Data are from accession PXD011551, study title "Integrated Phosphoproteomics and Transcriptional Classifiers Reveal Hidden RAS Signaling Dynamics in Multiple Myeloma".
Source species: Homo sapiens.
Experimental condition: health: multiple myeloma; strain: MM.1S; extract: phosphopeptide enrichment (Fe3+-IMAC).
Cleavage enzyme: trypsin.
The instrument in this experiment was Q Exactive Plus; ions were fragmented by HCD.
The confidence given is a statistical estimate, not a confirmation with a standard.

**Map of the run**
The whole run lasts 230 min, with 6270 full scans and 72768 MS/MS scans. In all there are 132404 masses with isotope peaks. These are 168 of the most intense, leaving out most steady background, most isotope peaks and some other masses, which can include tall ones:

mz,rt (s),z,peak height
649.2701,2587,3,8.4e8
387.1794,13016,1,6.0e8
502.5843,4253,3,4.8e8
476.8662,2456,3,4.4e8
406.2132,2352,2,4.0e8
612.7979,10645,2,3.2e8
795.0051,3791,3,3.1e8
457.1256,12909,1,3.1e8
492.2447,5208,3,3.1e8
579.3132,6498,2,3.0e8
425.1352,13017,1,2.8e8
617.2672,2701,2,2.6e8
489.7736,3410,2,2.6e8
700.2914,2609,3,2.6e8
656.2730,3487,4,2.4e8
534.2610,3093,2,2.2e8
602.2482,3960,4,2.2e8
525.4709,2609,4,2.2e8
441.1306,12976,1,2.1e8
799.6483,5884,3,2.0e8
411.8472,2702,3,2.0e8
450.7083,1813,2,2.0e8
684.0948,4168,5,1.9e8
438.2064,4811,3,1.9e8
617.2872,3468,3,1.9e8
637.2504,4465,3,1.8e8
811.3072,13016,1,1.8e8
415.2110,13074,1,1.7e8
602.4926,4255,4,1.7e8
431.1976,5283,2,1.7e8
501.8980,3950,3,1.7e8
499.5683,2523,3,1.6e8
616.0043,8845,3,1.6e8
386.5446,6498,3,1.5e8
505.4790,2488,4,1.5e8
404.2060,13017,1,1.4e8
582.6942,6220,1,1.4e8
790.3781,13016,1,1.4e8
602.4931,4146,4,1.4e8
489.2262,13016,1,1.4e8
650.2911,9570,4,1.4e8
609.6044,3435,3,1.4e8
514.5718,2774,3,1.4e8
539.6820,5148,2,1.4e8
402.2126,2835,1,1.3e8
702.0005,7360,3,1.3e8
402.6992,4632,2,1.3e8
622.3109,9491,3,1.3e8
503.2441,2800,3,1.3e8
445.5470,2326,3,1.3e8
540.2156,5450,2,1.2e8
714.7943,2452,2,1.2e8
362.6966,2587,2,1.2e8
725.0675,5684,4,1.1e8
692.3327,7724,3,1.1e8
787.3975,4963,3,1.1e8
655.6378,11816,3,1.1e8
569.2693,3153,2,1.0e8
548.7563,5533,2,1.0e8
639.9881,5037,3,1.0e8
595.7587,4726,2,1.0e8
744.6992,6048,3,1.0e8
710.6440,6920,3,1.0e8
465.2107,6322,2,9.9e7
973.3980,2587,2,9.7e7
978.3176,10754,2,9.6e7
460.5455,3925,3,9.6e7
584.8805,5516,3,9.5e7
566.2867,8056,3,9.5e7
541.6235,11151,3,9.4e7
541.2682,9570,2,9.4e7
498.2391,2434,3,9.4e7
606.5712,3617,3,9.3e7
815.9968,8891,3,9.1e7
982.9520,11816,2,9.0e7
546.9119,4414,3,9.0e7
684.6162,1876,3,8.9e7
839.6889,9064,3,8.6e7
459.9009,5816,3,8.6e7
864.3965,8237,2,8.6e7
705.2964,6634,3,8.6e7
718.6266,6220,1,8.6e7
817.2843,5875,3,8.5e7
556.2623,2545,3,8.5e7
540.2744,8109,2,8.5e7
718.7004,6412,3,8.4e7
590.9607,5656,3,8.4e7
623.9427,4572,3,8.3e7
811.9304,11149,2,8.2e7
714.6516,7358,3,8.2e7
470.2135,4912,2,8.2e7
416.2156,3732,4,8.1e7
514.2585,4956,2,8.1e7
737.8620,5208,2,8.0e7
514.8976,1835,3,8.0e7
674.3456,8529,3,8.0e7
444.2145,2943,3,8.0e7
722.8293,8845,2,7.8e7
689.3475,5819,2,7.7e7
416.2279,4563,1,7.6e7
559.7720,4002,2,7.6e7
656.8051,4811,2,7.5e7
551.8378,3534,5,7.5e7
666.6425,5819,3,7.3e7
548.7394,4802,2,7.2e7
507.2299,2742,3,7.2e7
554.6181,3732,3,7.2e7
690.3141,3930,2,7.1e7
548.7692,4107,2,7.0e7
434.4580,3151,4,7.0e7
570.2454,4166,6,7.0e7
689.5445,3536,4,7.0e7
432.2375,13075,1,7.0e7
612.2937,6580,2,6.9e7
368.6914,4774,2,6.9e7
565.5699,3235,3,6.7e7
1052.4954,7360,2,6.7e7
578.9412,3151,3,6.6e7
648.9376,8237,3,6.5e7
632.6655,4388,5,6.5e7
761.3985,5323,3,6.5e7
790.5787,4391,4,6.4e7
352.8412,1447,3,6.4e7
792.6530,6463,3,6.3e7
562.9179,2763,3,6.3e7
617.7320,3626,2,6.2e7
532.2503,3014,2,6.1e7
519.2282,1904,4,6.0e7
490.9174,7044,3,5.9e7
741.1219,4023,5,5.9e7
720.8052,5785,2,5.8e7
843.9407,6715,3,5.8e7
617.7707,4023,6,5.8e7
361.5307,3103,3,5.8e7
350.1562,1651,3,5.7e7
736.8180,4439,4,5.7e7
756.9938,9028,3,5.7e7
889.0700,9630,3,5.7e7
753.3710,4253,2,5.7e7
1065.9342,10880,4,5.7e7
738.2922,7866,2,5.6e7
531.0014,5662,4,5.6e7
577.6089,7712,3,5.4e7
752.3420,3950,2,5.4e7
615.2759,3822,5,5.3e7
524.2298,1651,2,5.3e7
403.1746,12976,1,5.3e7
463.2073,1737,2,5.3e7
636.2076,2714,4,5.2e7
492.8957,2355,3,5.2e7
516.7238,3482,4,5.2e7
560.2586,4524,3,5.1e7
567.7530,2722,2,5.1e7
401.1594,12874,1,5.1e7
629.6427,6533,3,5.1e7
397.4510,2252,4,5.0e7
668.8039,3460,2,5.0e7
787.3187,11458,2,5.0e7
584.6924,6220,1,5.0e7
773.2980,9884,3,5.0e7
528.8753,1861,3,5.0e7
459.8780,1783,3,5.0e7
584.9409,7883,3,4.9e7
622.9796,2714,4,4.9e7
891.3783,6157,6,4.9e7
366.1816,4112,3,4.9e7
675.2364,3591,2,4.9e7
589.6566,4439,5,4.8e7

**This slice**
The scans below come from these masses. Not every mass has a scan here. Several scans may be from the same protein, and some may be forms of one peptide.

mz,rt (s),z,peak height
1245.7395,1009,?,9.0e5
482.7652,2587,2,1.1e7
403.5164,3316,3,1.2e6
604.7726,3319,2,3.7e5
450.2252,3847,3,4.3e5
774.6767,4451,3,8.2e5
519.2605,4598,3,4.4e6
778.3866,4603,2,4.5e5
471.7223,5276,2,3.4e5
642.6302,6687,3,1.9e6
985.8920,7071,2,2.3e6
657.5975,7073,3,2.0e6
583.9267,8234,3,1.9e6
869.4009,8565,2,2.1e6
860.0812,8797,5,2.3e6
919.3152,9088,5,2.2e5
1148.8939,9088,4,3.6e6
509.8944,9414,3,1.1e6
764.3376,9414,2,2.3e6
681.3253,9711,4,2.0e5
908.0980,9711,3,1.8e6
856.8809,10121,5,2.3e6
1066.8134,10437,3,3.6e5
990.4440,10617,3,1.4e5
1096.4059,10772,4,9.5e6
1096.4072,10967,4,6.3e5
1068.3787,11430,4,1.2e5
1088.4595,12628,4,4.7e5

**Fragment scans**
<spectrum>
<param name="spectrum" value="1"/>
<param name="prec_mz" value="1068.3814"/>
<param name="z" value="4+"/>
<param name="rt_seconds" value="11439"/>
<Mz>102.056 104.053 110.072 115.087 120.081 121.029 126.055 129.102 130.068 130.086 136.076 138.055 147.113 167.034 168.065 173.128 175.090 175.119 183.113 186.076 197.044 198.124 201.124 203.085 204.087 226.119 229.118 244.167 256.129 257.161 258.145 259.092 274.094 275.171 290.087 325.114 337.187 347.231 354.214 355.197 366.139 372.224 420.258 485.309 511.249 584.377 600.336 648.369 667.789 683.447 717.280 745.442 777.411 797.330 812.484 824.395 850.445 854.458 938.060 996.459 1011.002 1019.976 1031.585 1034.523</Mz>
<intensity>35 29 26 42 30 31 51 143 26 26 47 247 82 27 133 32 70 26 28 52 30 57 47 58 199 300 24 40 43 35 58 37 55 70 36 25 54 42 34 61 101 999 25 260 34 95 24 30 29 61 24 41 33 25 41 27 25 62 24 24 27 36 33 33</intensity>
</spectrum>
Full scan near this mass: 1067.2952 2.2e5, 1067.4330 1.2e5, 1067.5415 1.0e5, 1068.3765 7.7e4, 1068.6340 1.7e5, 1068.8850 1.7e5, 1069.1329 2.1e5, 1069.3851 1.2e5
Peptide call: MAPPPKEVEEDS(ph)EDEEM(ox)S(ph)EDEEDDS(ph)S(ph)GEEVVIPQK
How sure: 70%
Also possible: other 30%
From: Nucleolin (NCL, P19338), if the peptide is right
Fragment matches: 102.06 = immonium E, 104.05 = immonium M, 129.10 = y1-H2O, 130.09 = y1-NH3, 147.11 = y1, 175.09 = a2, 198.12 = internal PQ-CO, 201.12 = internal EV-CO, 203.09 = b2, 226.12 = internal PQ, 229.12 = internal EV, 257.16 = y2-H2O, 258.15 = y2-NH3, 259.09 = internal EE, 275.17 = y2, 354.21 = y3-H2O, 355.20 = y3-NH3, 372.22 = y3, 420.26 = internal PPPK, 485.31 = y4, 584.38 = y5, 648.37 = internal PPPKEV, 683.45 = y6, 797.33 = y14-H3PO4^2, 812.48 = y7, 850.45 = b8

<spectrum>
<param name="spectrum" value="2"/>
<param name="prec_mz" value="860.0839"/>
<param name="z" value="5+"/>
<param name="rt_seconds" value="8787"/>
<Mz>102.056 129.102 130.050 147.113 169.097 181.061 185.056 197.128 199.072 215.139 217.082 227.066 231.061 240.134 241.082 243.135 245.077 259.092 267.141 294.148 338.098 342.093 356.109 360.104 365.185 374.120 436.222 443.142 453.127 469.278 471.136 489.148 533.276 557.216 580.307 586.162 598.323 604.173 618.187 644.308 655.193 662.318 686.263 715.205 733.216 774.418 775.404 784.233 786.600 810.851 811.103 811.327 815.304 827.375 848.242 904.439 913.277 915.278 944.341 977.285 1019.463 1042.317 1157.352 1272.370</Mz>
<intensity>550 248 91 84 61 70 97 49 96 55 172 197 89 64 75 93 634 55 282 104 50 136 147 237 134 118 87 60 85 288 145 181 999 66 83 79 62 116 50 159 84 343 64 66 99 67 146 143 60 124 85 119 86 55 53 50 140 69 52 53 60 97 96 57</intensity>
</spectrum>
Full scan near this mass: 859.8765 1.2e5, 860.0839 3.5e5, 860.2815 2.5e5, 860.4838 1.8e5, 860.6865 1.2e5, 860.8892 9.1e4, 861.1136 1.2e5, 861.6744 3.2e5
Peptide call: KEDS(ph)DEEEDDDS(ph)EEDEEDDEDEDEDEDEIEPAAM(ox)K isolated at M+1
How sure: 90%
From: Nucleolin (NCL, P19338)
Fragment matches: 102.06 = immonium E, 129.10 = y1-H2O, 147.11 = y1, 240.13 = b2-H2O, 267.14 = y5^2, 294.15 = y2, 342.09 = internal EDD-H2O, 356.11 = internal DEE-H2O, 360.10 = internal EDD, 365.19 = y3, 374.12 = internal DEE, 436.22 = y4, 469.28 = y5-CH4SO, 489.15 = internal EEDD, 533.28 = y5, 557.22 = b5-H3PO4, 598.32 = y6-CH4SO, 644.31 = y6-H2O, 655.19 = b5, 662.32 = y6, 686.26 = b6-H3PO4, 775.40 = y7, 784.23 = b6, 815.30 = b7-H3PO4, 904.44 = y8, 913.28 = b7, 915.28 = b15-H3PO4^2, 944.34 = b8-H3PO4, 1019.46 = y9, 1042.32 = b8, 1157.35 = b9, 1272.37 = b10

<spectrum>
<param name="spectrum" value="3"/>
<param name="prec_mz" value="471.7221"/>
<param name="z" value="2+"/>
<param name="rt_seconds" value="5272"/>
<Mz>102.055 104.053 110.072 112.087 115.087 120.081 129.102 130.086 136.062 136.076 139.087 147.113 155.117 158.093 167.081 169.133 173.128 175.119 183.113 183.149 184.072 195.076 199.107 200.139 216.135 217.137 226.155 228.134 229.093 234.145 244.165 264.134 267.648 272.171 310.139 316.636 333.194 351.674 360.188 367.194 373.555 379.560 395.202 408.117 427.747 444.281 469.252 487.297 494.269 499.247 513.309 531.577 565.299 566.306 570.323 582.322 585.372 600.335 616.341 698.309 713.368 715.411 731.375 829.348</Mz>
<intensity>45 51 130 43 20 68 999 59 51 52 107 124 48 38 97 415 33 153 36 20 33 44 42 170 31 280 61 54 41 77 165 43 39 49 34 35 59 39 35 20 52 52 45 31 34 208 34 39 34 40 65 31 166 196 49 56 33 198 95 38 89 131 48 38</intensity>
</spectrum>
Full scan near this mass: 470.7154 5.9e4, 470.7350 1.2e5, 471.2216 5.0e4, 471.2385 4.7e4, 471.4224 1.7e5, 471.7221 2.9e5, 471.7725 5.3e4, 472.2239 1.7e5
Peptide call: IMSS(ph)PLSK
How sure: 90%
Also possible: IMS(ph)SPLSK 5%
From: Large ribosomal subunit protein uL24 (RPL26, P61254) (or a close relative)
Fragment matches, taking the likeliest candidate: 104.05 = immonium M, 129.10 = y1-H2O, 130.09 = y1-NH3, 147.11 = y1, 216.14 = y2-H2O, 217.14 = a2, 234.15 = y2, 444.28 = y4, 600.34 = y6-H3PO4, 698.31 = y6, 731.38 = y7-H3PO4, 829.35 = y7

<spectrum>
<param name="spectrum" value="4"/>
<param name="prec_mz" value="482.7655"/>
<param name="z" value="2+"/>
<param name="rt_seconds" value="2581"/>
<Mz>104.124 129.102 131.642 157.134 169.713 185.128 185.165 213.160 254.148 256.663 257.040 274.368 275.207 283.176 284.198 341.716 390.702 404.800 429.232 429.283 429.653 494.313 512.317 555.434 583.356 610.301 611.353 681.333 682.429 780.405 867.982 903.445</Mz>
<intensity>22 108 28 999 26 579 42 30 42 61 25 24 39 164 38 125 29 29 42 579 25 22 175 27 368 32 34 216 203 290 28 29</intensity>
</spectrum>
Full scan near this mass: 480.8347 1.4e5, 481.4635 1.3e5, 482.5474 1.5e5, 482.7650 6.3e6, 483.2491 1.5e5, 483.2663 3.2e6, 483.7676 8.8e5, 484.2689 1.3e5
Peptide call: ALVAT(ph)PGKK
How sure: 99%
From: Nucleolin (NCL, P19338)
Fragment matches: 129.10 = y1-H2O, 157.13 = a2, 185.13 = b2, 185.17 = internal LV-CO, 213.16 = internal LV, 256.66 = y5-H3PO4^2, 275.21 = y2, 283.18 = internal PGK, 284.20 = b3, 341.72 = y7-H3PO4^2, 390.70 = y7^2, 429.28 = y4, 512.32 = y5-H3PO4, 583.36 = y6-H3PO4, 610.30 = y5, 681.33 = y6, 682.43 = y7-H3PO4, 780.41 = y7

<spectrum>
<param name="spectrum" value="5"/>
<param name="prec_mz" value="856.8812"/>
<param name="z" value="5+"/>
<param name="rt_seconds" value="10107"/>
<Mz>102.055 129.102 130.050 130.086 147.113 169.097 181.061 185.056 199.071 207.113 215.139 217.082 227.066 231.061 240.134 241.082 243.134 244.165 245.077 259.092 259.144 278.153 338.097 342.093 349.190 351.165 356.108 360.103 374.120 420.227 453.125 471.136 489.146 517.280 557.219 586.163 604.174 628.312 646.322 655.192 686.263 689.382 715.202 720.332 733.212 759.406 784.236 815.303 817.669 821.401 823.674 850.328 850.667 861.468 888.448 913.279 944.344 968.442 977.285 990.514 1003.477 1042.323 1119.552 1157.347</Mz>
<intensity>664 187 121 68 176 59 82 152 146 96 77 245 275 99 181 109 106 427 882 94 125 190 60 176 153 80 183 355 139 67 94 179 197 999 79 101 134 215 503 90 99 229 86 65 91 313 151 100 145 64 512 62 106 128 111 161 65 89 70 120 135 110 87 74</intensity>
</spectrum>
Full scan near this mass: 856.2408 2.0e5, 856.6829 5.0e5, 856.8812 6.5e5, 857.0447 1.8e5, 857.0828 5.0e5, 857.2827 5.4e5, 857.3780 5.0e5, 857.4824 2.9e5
Peptide call: KEDS(ph)DEEEDDDS(ph)EEDEEDDEDEDEDEDEIEPAAMK isolated at M+1
How sure: 90%
From: Nucleolin (NCL, P19338)
Fragment matches: 102.06 = immonium E, 129.10 = y1-H2O, 130.09 = y1-NH3, 147.11 = y1, 240.13 = b2-H2O, 259.14 = y5^2, 278.15 = y2, 342.09 = internal EDD-H2O, 349.19 = y3, 356.11 = internal DEE-H2O, 360.10 = internal EDD, 374.12 = internal DEE, 420.23 = y4, 489.15 = internal EEDD, 517.28 = y5, 557.22 = b5-H3PO4, 628.31 = y6-H2O, 646.32 = y6, 655.19 = b5, 686.26 = b6-H3PO4, 759.41 = y7, 784.24 = b6, 815.30 = b7-H3PO4, 888.45 = y8, 913.28 = b7, 944.34 = b8-H3PO4, 1003.48 = y9, 1042.32 = b8, 1157.35 = b9

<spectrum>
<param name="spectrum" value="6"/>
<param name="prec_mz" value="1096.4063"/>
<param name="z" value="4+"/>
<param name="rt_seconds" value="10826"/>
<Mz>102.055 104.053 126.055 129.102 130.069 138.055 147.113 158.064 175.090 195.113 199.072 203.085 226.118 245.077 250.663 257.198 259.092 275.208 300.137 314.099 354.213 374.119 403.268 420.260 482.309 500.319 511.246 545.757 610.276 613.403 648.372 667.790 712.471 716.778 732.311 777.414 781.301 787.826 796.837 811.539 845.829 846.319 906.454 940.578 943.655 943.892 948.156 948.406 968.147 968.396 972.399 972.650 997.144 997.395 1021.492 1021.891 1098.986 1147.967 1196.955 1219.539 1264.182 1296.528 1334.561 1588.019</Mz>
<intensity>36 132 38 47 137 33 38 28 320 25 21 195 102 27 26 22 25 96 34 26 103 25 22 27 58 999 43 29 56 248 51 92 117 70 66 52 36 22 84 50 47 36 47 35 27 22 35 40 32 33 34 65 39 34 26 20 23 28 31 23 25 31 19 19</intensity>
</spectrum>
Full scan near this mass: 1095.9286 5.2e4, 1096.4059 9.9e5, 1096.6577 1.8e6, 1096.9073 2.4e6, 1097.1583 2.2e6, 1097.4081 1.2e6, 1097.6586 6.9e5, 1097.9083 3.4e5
Peptide call: MAPPPKEVEEDS(ph)EDEEMS(ph)EDEEDDS(ph)S(ph)GEEVVIPQKK
How sure: 60%
Also possible: other 40%
From: Nucleolin (NCL, P19338), if the peptide is right
Fragment matches: 102.06 = immonium E, 104.05 = immonium M, 129.10 = y1-H2O, 147.11 = y1, 175.09 = a2, 195.11 = internal PP, 203.09 = b2, 226.12 = internal PQ, 245.08 = internal ED, 250.66 = y4^2, 257.20 = y2-H2O, 259.09 = internal EE, 275.21 = y2, 300.14 = b3, 354.21 = internal PQK, 374.12 = internal EED, 403.27 = y3, 420.26 = internal PPPK, 482.31 = y4-H2O, 500.32 = y4, 613.40 = y5, 648.37 = internal PPPKEV, 712.47 = y6, 811.54 = y7, 940.58 = y8, 1196.96 = y20-H3PO4^2

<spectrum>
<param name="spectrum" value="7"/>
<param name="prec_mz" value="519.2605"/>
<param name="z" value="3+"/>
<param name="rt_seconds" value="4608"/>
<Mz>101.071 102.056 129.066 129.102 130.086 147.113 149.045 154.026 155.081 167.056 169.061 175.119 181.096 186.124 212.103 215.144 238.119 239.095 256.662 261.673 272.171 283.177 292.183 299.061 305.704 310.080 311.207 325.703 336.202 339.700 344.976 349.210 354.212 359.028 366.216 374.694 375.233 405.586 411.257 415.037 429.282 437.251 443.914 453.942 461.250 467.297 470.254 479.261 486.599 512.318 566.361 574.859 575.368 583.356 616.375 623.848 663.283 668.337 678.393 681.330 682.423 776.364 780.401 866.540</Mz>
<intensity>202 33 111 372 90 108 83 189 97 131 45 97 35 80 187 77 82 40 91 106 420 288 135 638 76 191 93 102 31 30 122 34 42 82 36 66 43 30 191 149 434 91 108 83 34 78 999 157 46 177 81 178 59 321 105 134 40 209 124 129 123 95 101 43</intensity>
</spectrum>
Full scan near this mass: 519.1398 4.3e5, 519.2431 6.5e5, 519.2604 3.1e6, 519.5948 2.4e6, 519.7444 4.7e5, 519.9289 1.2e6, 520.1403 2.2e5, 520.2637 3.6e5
Relative to scan 4, this peptide measures about 591.24 Da heavier. The peaks in common include scan 4's y4, y6 and y7. Moved by the same mass: that scan's b2 to 776.36 (b8 here).
Peptide call: GAT(ph)PGKALVAT(ph)PGKK
How sure: 99%
From: Nucleolin (NCL, P19338)
Fragment matches: 101.07 = a2, 129.07 = b2, 129.10 = y1-H2O, 130.09 = y1-NH3, 147.11 = y1, 212.10 = b3-H3PO4, 215.14 = y4^2, 256.66 = y5-H3PO4^2, 283.18 = internal PGK, 292.18 = y6-H3PO4^2, 310.08 = b3, 339.70 = b8-H3PO4^2, 354.21 = internal PGKA, 429.28 = y4, 467.30 = internal PGKAL, 486.60 = prec-H3PO4^3, 512.32 = y5-H3PO4, 574.86 = y12-H3PO4^2, 583.36 = y6-H3PO4, 623.85 = y12^2, 663.28 = b7, 678.39 = b8-H3PO4, 681.33 = y6, 682.42 = y7-H3PO4, 776.36 = b8, 780.40 = y7, 866.54 = y9-H3PO4

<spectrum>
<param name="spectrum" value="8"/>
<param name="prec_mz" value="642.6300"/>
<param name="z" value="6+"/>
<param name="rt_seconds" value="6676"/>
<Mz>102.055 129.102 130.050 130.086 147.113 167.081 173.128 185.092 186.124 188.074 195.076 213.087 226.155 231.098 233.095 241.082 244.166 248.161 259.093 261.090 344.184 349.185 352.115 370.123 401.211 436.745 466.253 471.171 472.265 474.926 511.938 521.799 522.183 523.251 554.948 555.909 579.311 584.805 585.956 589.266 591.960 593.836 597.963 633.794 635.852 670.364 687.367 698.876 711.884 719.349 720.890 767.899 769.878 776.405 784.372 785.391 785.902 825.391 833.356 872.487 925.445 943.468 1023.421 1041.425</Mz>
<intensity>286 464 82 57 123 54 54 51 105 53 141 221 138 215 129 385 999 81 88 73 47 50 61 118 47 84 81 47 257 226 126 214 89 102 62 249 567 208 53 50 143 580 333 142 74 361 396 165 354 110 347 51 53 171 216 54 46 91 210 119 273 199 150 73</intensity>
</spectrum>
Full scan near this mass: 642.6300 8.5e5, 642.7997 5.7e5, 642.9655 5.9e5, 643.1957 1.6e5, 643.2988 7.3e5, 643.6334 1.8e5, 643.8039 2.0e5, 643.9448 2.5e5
Peptide call: no confident match

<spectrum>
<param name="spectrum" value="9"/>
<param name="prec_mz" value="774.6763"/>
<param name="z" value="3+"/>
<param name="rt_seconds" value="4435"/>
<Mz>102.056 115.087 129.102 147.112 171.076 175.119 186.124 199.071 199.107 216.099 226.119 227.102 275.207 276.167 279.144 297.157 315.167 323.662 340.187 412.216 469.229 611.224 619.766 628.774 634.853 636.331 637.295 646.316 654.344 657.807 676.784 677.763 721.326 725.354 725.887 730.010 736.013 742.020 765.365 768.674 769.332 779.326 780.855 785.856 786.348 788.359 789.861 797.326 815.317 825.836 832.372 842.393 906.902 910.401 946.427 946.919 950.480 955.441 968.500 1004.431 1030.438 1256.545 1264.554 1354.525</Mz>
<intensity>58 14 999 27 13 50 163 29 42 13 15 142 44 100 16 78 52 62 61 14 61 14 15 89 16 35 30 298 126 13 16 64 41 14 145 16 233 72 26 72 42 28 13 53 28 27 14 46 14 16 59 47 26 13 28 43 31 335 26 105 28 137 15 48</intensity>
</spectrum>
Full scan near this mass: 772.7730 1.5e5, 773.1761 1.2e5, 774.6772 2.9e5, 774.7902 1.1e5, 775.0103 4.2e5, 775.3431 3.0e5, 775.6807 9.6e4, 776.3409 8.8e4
Peptide call: EGKPEIEGKPES(ph)EGEPGSETR
How sure: 99%
From: Transcription elongation factor A protein-like 4 (TCEAL4, Q96EI5)
Fragment matches: 102.06 = a1, 175.12 = y1, 186.12 = internal GK, 199.11 = internal PE-CO, 227.10 = internal PE, 276.17 = y2, 297.16 = b3-H2O, 315.17 = b3, 323.66 = y6^2, 340.19 = internal PEI, 412.22 = b4, 469.23 = internal PEIE, 628.77 = y12-H3PO4^2, 636.33 = b6-H2O, 646.32 = y6, 654.34 = b6, 677.76 = y12^2, 721.33 = y14-H3PO4^2, 725.35 = b14-H3PO4^2, 742.02 = prec-H3PO4^3, 768.67 = prec-H2O^3, 785.86 = y15-H3PO4^2, 789.86 = b15-H3PO4^2, 825.84 = y15-H2O^2, 832.37 = y8, 842.39 = y16-H3PO4^2, 955.44 = y18-H3PO4^2, 968.50 = b9, 1004.43 = y18^2, 1030.44 = y10-H3PO4, 1256.55 = y12-H3PO4, 1354.53 = y12

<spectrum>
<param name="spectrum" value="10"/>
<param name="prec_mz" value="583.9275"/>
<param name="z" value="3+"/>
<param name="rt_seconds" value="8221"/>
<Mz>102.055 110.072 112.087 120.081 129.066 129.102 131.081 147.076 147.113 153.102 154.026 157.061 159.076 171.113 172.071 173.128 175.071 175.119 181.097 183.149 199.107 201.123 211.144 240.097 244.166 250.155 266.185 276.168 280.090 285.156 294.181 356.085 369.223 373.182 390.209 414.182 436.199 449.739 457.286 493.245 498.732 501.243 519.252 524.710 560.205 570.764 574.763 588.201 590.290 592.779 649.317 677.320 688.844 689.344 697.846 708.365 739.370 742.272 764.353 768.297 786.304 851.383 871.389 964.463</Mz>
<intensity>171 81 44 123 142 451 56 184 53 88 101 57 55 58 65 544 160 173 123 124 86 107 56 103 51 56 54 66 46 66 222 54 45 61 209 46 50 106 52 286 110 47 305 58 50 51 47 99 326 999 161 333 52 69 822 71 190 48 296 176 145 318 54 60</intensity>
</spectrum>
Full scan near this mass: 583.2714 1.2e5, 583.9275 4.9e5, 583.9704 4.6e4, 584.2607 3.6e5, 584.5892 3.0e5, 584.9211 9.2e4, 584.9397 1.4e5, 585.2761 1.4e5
Peptide call: TTNVRQTY(ph)DDGAATR isolated at M+1
How sure: 20%
Also possible: TTNVRQT(ph)YDDGAATR isolated at M+1 10%; TT(ph)NVRQTYDDGAATR isolated at M+1 5%; other 65%
From: Zinc finger CCCH domain-containing protein 14 (ZC3H14, Q6PJT7), if the peptide is right
Fragment matches, taking the likeliest candidate: 112.09 = immonium R-NH3, 175.12 = y1, 276.17 = y2, 590.29 = y6

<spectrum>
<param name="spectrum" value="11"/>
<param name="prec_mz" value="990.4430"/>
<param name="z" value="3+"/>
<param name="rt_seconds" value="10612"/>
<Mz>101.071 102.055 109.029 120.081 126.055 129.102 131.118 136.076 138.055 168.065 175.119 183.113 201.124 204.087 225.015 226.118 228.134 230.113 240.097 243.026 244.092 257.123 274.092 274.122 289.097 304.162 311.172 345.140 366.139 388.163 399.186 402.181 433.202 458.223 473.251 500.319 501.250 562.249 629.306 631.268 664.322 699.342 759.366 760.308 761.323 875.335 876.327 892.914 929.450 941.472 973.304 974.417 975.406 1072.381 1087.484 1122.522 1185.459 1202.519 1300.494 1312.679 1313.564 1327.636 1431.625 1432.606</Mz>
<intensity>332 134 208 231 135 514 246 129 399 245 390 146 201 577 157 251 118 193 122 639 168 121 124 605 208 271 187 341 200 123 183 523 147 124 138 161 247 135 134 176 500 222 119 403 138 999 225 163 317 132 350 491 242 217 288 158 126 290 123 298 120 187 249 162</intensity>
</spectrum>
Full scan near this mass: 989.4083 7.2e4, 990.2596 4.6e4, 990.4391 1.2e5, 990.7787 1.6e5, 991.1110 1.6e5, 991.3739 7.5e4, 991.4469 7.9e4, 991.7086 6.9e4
Peptide call: IC(cam)QVQGKDPSVDITQDLVDES(ph)EEER
How sure: 99%
From: Serine/threonine-protein phosphatase 4 regulatory subunit 3A (PPP4R3A, Q6IN85)
Fragment matches: 101.07 = immonium Q, 102.06 = immonium E, 175.12 = y1, 228.13 = internal QV, 230.11 = internal TQ, 244.09 = internal QD, 274.12 = b2, 289.10 = internal C(cam)Q, 304.16 = y2, 345.14 = internal TQD, 388.16 = internal C(cam)QV, 399.19 = internal DPSV, 402.18 = b3, 433.20 = y3, 458.22 = internal DITQ, 473.25 = a4, 501.25 = b4, 562.25 = y4, 629.31 = b5, 631.27 = y5-H3PO4, 664.32 = b12^2, 760.31 = y6-H3PO4, 875.34 = y7-H3PO4, 892.91 = b16^2, 929.45 = b8, 973.30 = y7, 974.42 = y8-H3PO4, 1072.38 = y8, 1087.48 = y9-H3PO4, 1185.46 = y9, 1202.52 = y10-H3PO4, 1300.49 = y10, 1327.64 = b12, 1431.63 = y12-H3PO4

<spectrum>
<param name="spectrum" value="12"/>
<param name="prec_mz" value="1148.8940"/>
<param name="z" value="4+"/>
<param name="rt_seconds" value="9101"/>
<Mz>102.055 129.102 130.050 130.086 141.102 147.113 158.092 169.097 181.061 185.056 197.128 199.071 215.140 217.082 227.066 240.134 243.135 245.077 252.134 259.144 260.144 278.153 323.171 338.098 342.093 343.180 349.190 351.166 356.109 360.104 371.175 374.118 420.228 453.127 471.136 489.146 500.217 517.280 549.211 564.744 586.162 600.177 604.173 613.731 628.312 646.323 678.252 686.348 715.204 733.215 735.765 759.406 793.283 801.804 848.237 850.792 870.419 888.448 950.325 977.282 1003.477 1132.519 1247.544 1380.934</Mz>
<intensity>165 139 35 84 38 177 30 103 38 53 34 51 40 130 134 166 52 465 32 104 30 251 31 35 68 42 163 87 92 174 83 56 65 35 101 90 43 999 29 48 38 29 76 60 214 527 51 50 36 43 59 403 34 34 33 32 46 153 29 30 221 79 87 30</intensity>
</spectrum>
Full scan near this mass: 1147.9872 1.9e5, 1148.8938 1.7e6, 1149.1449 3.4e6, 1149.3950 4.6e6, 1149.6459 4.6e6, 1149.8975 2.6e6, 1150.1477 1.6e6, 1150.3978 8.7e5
Peptide call: NAKKEDS(ph)DEEEDDDS(ph)EEDEEDDEDEDEDEDEIEPAAMK
How sure: 90%
From: Nucleolin (NCL, P19338)
Fragment matches: 102.06 = immonium E, 129.10 = y1-H2O, 130.09 = y1-NH3, 141.10 = internal PA-CO, 147.11 = y1, 158.09 = a2, 169.10 = internal PA, 215.14 = internal EI-CO, 217.08 = internal ED-CO, 227.07 = internal ED-H2O, 240.13 = internal PAA, 243.14 = internal EI, 245.08 = internal ED, 259.14 = y5^2, 260.14 = y2-H2O, 278.15 = y2, 342.09 = internal EDD-H2O, 349.19 = y3, 356.11 = internal DEE-H2O, 360.10 = internal EDD, 371.18 = internal PAAM, 374.12 = internal DEE, 420.23 = y4, 489.15 = internal EEDD, 500.22 = b9-H3PO4^2, 517.28 = y5, 549.21 = b9^2, 564.74 = b10-H3PO4^2, 613.73 = b10^2, 628.31 = y6-H2O, 646.32 = y6, 678.25 = b11^2, 686.35 = b6, 735.77 = b12^2, 759.41 = y7, 793.28 = b13^2, 801.80 = b14-H3PO4^2, 850.79 = b14^2, 888.45 = y8, 1003.48 = y9, 1132.52 = y10, 1247.54 = y11

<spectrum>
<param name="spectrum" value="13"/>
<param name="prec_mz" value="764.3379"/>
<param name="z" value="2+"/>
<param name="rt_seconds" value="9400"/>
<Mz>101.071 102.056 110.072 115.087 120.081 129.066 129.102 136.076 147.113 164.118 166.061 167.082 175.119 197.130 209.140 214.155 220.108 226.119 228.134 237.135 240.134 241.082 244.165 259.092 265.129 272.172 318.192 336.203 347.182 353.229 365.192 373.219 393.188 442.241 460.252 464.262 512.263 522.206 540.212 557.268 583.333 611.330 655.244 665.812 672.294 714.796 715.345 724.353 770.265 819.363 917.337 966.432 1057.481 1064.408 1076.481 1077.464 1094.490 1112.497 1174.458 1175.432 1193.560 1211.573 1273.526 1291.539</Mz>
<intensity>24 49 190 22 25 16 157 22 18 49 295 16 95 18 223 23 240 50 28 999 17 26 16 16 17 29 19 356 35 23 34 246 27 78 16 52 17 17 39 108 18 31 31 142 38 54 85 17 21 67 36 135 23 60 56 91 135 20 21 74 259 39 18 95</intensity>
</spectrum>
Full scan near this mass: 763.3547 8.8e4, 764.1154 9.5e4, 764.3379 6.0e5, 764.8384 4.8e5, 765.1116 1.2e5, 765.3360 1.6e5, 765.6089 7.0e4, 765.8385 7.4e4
Peptide call: VHVQFFDDS(ph)PTR
How sure: 99%
From: DNA mismatch repair protein Msh6 (MSH6, P52701)
Fragment matches: 101.07 = immonium Q, 110.07 = immonium H, 120.08 = immonium F, 175.12 = y1, 209.14 = a2, 228.13 = internal VQ, 237.14 = b2, 318.19 = b3-H2O, 336.20 = b3, 365.19 = internal HVQ, 373.22 = y3, 442.24 = y4-H3PO4, 464.26 = b4, 512.26 = internal HVQF, 522.21 = y4-H2O, 540.21 = y4, 557.27 = y5-H3PO4, 583.33 = a5, 611.33 = b5, 655.24 = y5, 665.81 = y11-H3PO4^2, 672.29 = y6-H3PO4, 714.80 = y11^2, 715.35 = prec-H3PO4^2, 770.27 = y6, 819.36 = y7-H3PO4, 917.34 = y7, 966.43 = y8-H3PO4, 1057.48 = b9-H3PO4, 1064.41 = y8, 1094.49 = y9-H3PO4, 1174.46 = y9-H2O, 1175.43 = y9-NH3, 1193.56 = y10-H3PO4, 1273.53 = y10-H2O, 1291.54 = y10

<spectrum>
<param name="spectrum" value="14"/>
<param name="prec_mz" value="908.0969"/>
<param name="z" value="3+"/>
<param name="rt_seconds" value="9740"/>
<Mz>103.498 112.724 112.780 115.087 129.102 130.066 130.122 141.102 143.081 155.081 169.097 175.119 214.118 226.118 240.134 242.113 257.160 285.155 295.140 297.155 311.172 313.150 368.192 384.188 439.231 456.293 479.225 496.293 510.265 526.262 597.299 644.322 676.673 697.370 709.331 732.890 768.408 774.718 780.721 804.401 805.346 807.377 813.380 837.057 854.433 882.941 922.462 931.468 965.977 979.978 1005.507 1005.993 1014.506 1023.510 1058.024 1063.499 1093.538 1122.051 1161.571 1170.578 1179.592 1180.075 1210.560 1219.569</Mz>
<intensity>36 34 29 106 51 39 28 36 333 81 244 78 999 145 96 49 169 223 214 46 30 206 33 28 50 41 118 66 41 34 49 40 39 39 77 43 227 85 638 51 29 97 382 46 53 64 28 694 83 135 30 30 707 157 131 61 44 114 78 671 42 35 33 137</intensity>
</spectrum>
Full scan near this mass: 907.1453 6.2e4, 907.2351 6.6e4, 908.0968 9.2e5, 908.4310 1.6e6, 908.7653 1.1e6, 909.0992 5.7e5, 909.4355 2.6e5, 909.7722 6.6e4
Peptide call: AAAAPGASPS(ph)PGGDAAWSEAGPGPRPLAR
How sure: 99%
From: DNA mismatch repair protein Msh6 (MSH6, P52701)
Fragment matches: 115.09 = a2, 141.10 = internal AP-CO, 143.08 = b2, 155.08 = internal PG, 169.10 = internal AP, 175.12 = y1, 214.12 = b3, 226.12 = internal APG, 240.13 = internal AAP, 257.16 = a4, 285.16 = b4, 297.16 = internal AAPG, 311.17 = internal AAAP, 313.15 = internal PGAS, 439.23 = b6, 456.29 = y4, 496.29 = y10^2, 510.27 = b7, 597.30 = b8, 697.37 = y13^2, 732.89 = y14^2, 768.41 = y15^2, 837.06 = y26^3, 854.43 = y17^2, 882.94 = y18^2, 922.46 = y19-H2O^2, 931.47 = y19^2, 965.98 = y20-H3PO4^2, 1014.51 = y21-H3PO4^2, 1058.02 = y22-H3PO4^2, 1063.50 = y21^2, 1093.54 = y23-H3PO4^2, 1122.05 = y24-H3PO4^2, 1170.58 = y25-H3PO4^2, 1210.56 = y25-H2O^2, 1219.57 = y25^2

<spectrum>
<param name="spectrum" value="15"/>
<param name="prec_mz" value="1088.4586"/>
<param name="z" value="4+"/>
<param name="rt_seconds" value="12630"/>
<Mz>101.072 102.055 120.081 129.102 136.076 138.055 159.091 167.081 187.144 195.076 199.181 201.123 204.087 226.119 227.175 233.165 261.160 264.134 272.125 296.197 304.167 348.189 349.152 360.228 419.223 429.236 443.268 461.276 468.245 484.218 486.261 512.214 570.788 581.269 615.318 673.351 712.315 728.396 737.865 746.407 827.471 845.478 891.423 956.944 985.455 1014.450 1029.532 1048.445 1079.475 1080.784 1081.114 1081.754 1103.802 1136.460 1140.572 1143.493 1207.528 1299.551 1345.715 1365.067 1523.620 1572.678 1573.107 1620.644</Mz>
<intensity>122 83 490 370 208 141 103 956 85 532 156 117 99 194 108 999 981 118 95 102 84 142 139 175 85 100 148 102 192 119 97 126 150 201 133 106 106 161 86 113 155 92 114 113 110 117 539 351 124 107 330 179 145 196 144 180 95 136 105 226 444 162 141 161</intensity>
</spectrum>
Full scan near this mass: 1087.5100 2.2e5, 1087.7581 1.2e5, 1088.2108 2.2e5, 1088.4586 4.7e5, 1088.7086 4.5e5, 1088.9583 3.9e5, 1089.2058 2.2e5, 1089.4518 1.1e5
Peptide call: FIVTLDGVPS(ph)PPGYMS(ph)DQEEDMC(cam)FEGMKPVNQTAASNK isolated at M+1
How sure: 95%
From: Zinc finger CCCH domain-containing protein 14 (ZC3H14, Q6PJT7)
Fragment matches: 101.07 = immonium Q, 102.06 = immonium E, 120.08 = immonium F, 129.10 = y1-H2O, 136.08 = immonium Y, 201.12 = internal VT, 233.17 = a2, 261.16 = b2, 272.13 = internal DGV, 348.19 = y3, 360.23 = b3, 419.22 = y4, 429.24 = internal VTLD, 443.27 = b4-H2O, 461.28 = b4, 673.35 = y13^2, 728.40 = b7-H2O, 737.87 = y14^2, 746.41 = b7, 827.47 = b8-H2O, 845.48 = b8, 891.42 = y16^2, 956.94 = y17^2, 1014.45 = y18^2, 1029.53 = y10, 1081.11 = y28^3, 1143.49 = y20^2, 1207.53 = y21^2, 1299.55 = y23-H3PO4^2, 1365.07 = y24-H3PO4^2, 1523.62 = y27-H3PO4^2

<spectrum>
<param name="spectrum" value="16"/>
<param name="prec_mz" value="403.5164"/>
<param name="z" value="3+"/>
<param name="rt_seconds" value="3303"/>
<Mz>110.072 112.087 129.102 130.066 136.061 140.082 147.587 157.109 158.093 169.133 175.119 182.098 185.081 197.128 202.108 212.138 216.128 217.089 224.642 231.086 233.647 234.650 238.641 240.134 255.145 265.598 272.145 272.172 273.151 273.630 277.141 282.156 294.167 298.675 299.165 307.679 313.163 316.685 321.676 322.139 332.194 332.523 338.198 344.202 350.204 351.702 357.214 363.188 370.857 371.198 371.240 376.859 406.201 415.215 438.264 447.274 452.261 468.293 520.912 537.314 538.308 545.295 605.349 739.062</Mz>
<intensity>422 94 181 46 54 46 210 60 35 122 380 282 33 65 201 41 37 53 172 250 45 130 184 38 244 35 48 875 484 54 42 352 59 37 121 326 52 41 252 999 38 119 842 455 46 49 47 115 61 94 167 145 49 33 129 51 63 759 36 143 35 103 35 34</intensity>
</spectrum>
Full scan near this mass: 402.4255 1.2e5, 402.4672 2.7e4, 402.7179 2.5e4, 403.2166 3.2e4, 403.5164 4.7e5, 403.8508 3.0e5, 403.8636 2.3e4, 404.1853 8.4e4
Peptide call: HRS(ph)LS(ph)PVPR
How sure: 99%
From: BCLAF1 and THRAP3 family member 3 (BCLAF3, A2AJT9)
Fragment matches: 110.07 = immonium H, 112.09 = immonium R-NH3, 147.59 = b2^2, 157.11 = y1-H2O, 158.09 = y1-NH3, 169.13 = internal PV-CO, 175.12 = y1, 182.10 = b3-H3PO4^2, 197.13 = internal PV, 231.09 = b3^2, 234.65 = y4^2, 238.64 = b4-H3PO4^2, 255.15 = y2-NH3, 272.17 = y2, 277.14 = b2-NH3, 294.17 = b2, 322.14 = b5-H3PO4^2, 363.19 = b3-H3PO4, 370.86 = prec-H3PO4^3, 371.24 = y3, 468.29 = y4, 537.31 = y5-H3PO4

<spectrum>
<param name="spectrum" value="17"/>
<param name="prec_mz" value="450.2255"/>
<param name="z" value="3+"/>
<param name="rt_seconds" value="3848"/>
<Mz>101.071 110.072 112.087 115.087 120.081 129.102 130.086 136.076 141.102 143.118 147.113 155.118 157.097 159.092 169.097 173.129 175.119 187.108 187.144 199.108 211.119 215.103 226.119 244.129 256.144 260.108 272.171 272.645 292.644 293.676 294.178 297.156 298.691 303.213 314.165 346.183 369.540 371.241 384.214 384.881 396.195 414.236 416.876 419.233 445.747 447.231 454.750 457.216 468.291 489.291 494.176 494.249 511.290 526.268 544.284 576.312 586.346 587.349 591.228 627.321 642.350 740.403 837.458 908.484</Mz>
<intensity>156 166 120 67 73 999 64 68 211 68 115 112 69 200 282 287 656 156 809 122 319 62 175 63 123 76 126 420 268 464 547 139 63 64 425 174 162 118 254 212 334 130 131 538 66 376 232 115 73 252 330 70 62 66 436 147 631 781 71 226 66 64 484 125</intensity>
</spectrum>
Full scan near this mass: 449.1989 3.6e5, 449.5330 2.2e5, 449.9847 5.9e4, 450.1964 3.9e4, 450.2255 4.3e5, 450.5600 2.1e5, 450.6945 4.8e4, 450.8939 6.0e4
Peptide call: VDKAPLT(ph)PTGNR
How sure: 99%
From: Transcription factor 19 (TCF19, Q9Y242)
Fragment matches: 112.09 = immonium R-NH3, 175.12 = y1, 187.11 = a2, 199.11 = b4-NH3^2, 215.10 = b2, 256.14 = b5^2, 272.65 = y5^2, 314.17 = y6-H3PO4^2, 346.18 = y3, 414.24 = b4, 419.23 = y8-H3PO4^2, 447.23 = y4, 454.75 = y9-H3PO4^2, 511.29 = b5, 526.27 = y5-H2O, 544.28 = y5, 576.31 = y11-H3PO4^2, 627.32 = y6-H3PO4, 740.40 = y7-H3PO4, 837.46 = y8-H3PO4

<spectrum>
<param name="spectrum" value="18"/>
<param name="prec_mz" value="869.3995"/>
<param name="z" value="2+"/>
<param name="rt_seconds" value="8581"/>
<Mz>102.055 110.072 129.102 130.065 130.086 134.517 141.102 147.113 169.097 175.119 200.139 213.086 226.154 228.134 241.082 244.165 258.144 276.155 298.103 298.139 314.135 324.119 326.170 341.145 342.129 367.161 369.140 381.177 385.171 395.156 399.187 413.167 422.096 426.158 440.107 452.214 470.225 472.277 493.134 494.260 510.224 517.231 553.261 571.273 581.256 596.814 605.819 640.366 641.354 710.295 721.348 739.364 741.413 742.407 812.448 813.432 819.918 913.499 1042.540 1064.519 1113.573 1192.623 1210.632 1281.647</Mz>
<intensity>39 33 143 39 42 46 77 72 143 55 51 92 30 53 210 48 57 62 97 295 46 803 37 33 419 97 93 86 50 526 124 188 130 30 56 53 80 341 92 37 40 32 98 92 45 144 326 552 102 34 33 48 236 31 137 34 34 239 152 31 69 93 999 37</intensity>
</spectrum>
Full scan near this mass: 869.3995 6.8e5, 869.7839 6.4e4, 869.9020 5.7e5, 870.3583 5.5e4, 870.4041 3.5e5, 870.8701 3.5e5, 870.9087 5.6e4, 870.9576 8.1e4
Peptide call: EGPPEPVT(ph)AVT(ph)KQPK
How sure: 90%
From: G-protein coupled receptor 135 (GPR135, Q8IZ08)
Fragment matches: 102.06 = a1, 129.10 = y1-H2O, 130.09 = y1-NH3, 147.11 = y1, 226.15 = y2-H2O, 244.17 = y2, 381.18 = b4, 510.22 = b5

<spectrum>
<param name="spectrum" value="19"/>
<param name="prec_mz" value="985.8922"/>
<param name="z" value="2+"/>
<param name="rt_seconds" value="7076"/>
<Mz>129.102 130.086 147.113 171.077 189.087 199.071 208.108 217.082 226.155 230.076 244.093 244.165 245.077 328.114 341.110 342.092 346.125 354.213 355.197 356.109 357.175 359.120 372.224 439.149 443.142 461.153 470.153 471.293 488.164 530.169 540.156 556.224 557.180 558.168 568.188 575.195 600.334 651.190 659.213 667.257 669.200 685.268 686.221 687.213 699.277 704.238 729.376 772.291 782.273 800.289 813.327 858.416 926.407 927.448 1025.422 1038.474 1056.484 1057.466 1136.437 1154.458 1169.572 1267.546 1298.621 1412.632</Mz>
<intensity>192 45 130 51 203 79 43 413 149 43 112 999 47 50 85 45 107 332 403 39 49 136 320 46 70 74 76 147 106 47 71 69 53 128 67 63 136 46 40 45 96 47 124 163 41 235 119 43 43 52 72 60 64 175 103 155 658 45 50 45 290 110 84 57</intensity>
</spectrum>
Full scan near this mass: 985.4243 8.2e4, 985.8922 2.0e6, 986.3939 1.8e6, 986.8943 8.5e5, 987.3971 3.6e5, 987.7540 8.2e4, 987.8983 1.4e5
Peptide call: SEEDNEIES(ph)EEEVQPK
How sure: 99%
From: DNA mismatch repair protein Msh6 (MSH6, P52701)
Fragment matches: 129.10 = y1-H2O, 130.09 = y1-NH3, 147.11 = y1, 189.09 = a2, 199.07 = b2-H2O, 217.08 = b2, 226.16 = y2-H2O, 230.08 = internal DN, 244.09 = internal NE, 244.17 = y2, 245.08 = internal ED, 328.11 = b3-H2O, 341.11 = internal EDN-H2O, 346.13 = b3, 354.21 = y3-H2O, 355.20 = y3-NH3, 357.18 = internal NEI, 359.12 = internal EDN, 372.22 = y3, 443.14 = b4-H2O, 461.15 = b4, 471.29 = y4, 488.16 = internal EEDN, 557.18 = b5-H2O, 558.17 = b5-NH3, 575.20 = b5, 600.33 = y5, 686.22 = b6-H2O, 687.21 = b6-NH3, 704.24 = b6, 729.38 = y6, 800.29 = b7-NH3, 813.33 = y13^2, 858.42 = y7, 927.45 = y8-H3PO4, 1025.42 = y8, 1056.48 = y9-H3PO4, 1154.46 = y9, 1169.57 = y10-H3PO4, 1267.55 = y10, 1298.62 = y11-H3PO4

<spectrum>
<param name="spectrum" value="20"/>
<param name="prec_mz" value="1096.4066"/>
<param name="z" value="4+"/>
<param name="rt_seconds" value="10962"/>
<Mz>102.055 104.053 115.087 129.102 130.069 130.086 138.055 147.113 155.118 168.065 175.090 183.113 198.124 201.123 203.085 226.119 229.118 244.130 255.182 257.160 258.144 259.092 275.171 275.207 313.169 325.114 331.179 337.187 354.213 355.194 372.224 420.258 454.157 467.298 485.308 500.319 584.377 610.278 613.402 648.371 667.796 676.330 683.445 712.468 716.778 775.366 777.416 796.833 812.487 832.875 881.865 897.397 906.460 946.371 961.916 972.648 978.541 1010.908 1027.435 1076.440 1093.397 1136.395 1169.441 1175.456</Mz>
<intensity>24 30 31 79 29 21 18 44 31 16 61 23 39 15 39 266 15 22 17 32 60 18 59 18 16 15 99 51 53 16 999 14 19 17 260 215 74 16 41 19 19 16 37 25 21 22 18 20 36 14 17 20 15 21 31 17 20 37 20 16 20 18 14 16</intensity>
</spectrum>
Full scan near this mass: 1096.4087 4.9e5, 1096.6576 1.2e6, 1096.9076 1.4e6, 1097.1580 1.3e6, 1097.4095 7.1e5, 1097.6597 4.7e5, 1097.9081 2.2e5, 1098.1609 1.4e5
Peptide call: KMAPPPKEVEEDS(ph)EDEEMS(ph)EDEEDDS(ph)S(ph)GEEVVIPQK
How sure: 85%
Also possible: other 15%
From: Nucleolin (NCL, P19338)
Fragment matches: 102.06 = immonium E, 104.05 = immonium M, 129.10 = y1-H2O, 130.09 = y1-NH3, 147.11 = y1, 175.09 = internal MA-CO, 198.12 = internal PQ-CO, 201.12 = internal EV-CO, 203.09 = internal MA, 226.12 = internal PQ, 229.12 = internal EV, 257.16 = y2-H2O, 258.14 = y2-NH3, 259.09 = internal EE, 275.17 = y2, 313.17 = b3-H2O, 331.18 = b3, 354.21 = y3-H2O, 355.19 = y3-NH3, 372.22 = y3, 420.26 = internal PPPK, 467.30 = y4-H2O, 485.31 = y4, 584.38 = y5, 648.37 = internal PPPKEV, 676.33 = b12^2, 683.45 = y6, 775.37 = b14-H3PO4^2, 812.49 = y7, 832.88 = b15-H3PO4^2, 881.87 = b15^2, 897.40 = b16-H3PO4^2, 961.92 = b17-H3PO4^2, 978.54 = b9, 1010.91 = b17^2, 1027.44 = b18-H3PO4^2, 1175.46 = b20-H3PO4^2

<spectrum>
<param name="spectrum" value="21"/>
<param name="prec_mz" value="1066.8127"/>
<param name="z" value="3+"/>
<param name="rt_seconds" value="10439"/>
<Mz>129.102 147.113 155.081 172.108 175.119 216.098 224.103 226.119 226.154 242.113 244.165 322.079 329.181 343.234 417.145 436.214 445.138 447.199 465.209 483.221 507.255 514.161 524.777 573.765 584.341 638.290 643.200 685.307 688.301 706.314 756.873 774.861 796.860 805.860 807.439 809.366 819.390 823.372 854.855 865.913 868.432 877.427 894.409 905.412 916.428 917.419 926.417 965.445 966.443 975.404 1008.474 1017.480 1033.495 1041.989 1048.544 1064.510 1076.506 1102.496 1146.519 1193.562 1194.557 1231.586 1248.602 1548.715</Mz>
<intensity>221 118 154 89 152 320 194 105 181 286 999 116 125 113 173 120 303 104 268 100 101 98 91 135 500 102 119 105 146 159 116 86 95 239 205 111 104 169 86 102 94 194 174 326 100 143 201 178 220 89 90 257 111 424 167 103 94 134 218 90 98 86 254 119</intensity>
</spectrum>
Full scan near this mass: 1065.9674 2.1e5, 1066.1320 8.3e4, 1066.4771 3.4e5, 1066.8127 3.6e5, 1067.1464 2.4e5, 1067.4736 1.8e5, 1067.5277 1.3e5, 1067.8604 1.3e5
Peptide call: TNLTSQSSTTNLPGSPGSPGS(ph)PGSPGS(ph)PGSVPK isolated at M+1
How sure: 80%
Also possible: TNLTSQSSTTNLPGSPGS(ph)PGSPGSPGS(ph)PGSVPK isolated at M+1 10%
From: Serine/threonine-protein phosphatase 4 regulatory subunit 3A (PPP4R3A, Q6IN85)
Fragment matches, taking the likeliest candidate: 129.10 = y1-H2O, 147.11 = y1, 155.08 = internal PG, 216.10 = b2, 224.10 = internal PGS-H2O, 226.15 = y2-H2O, 242.11 = internal PGS, 244.17 = y2, 322.08 = internal PGS(ph), 329.18 = b3, 343.23 = y3, 483.22 = internal PGSPGS, 524.78 = y12-H3PO4^2, 573.77 = y12^2, 584.34 = y6, 685.31 = y15-H3PO4^2, 805.86 = y18-H3PO4^2, 807.44 = y9-H3PO4, 819.39 = b8, 854.86 = y18^2, 905.41 = y9, 926.42 = y21-H3PO4^2, 975.40 = y21^2, 1048.54 = y12-H3PO4, 1146.52 = y12, 1231.59 = b12-NH3, 1248.60 = b12

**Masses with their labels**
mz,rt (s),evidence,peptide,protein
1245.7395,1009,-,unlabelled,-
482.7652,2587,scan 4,ALVAT(ph)PGKK,NCL
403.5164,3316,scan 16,HRS(ph)LS(ph)PVPR,BCLAF3
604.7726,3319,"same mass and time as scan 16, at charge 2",HRS(ph)LS(ph)PVPR,BCLAF3
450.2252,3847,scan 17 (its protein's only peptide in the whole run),VDKAPLT(ph)PTGNR,TCF19 (rests on one peptide)
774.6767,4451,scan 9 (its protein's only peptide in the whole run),EGKPEIEGKPES(ph)EGEPGSETR,TCEAL4 (rests on one peptide)
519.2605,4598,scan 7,GAT(ph)PGKALVAT(ph)PGKK,NCL
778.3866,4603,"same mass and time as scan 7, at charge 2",GAT(ph)PGKALVAT(ph)PGKK,NCL
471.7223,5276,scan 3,IMSS(ph)PLSK (site uncertain),RPL26 (or a close relative)
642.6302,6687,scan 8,unlabelled,-
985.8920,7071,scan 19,SEEDNEIES(ph)EEEVQPK,MSH6
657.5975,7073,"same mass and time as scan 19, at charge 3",SEEDNEIES(ph)EEEVQPK,MSH6
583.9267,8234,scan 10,TTNVRQTY(ph)DDGAATR isolated at M+1 (only a guess),"ZC3H14, if the peptide is right"
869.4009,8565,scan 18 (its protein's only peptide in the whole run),EGPPEPVT(ph)AVT(ph)KQPK,GPR135 (rests on one peptide)
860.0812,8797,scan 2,KEDS(ph)DEEEDDDS(ph)EEDEEDDEDEDEDEDEIEPAAM(ox)K isolated at M+1,NCL
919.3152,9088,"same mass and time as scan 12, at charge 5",NAKKEDS(ph)DEEEDDDS(ph)EEDEEDDEDEDEDEDEIEPAAMK,NCL
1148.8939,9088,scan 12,NAKKEDS(ph)DEEEDDDS(ph)EEDEEDDEDEDEDEDEIEPAAMK,NCL
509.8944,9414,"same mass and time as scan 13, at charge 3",VHVQFFDDS(ph)PTR,MSH6
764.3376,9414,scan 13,VHVQFFDDS(ph)PTR,MSH6
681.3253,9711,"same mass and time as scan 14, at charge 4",AAAAPGASPS(ph)PGGDAAWSEAGPGPRPLAR,MSH6
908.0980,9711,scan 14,AAAAPGASPS(ph)PGGDAAWSEAGPGPRPLAR,MSH6
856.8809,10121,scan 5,KEDS(ph)DEEEDDDS(ph)EEDEEDDEDEDEDEDEIEPAAMK isolated at M+1,NCL
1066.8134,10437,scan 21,TNLTSQSSTTNLPGSPGSPGS(ph)PGSPGS(ph)PGSVPK isolated at M+1 (site uncertain),PPP4R3A
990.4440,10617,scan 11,IC(cam)QVQGKDPSVDITQDLVDES(ph)EEER,PPP4R3A
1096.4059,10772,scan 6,MAPPPKEVEEDS(ph)EDEEMS(ph)EDEEDDS(ph)S(ph)GEEVVIPQKK (uncertain),"NCL, if the peptide is right"
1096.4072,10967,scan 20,KMAPPPKEVEEDS(ph)EDEEMS(ph)EDEEDDS(ph)S(ph)GEEVVIPQK,NCL
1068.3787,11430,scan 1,MAPPPKEVEEDS(ph)EDEEM(ox)S(ph)EDEEDDS(ph)S(ph)GEEVVIPQK (uncertain),"NCL, if the peptide is right"
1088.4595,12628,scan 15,FIVTLDGVPS(ph)PPGYMS(ph)DQEEDMC(cam)FEGMKPVNQTAASNK isolated at M+1,ZC3H14

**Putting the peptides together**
- Scans 2, 4, 5, 7, 12 and 20: 5 peptides of Nucleolin (NCL, P19338). These scans cover residues 16-51, 111-125 and 139-176 of its 710 residues. Scans 1 and 6 may belong here too.
- Scans 11 and 21: 2 peptides of Serine/threonine-protein phosphatase 4 regulatory subunit 3A (PPP4R3A, Q6IN85). These scans cover residues 97-121 and 754-786 of its 833 residues.
- Scans 13, 14 and 19: 3 peptides of DNA mismatch repair protein Msh6 (MSH6, P52701). These scans cover residues 34-62, 129-140 and 219-234 of its 1360 residues.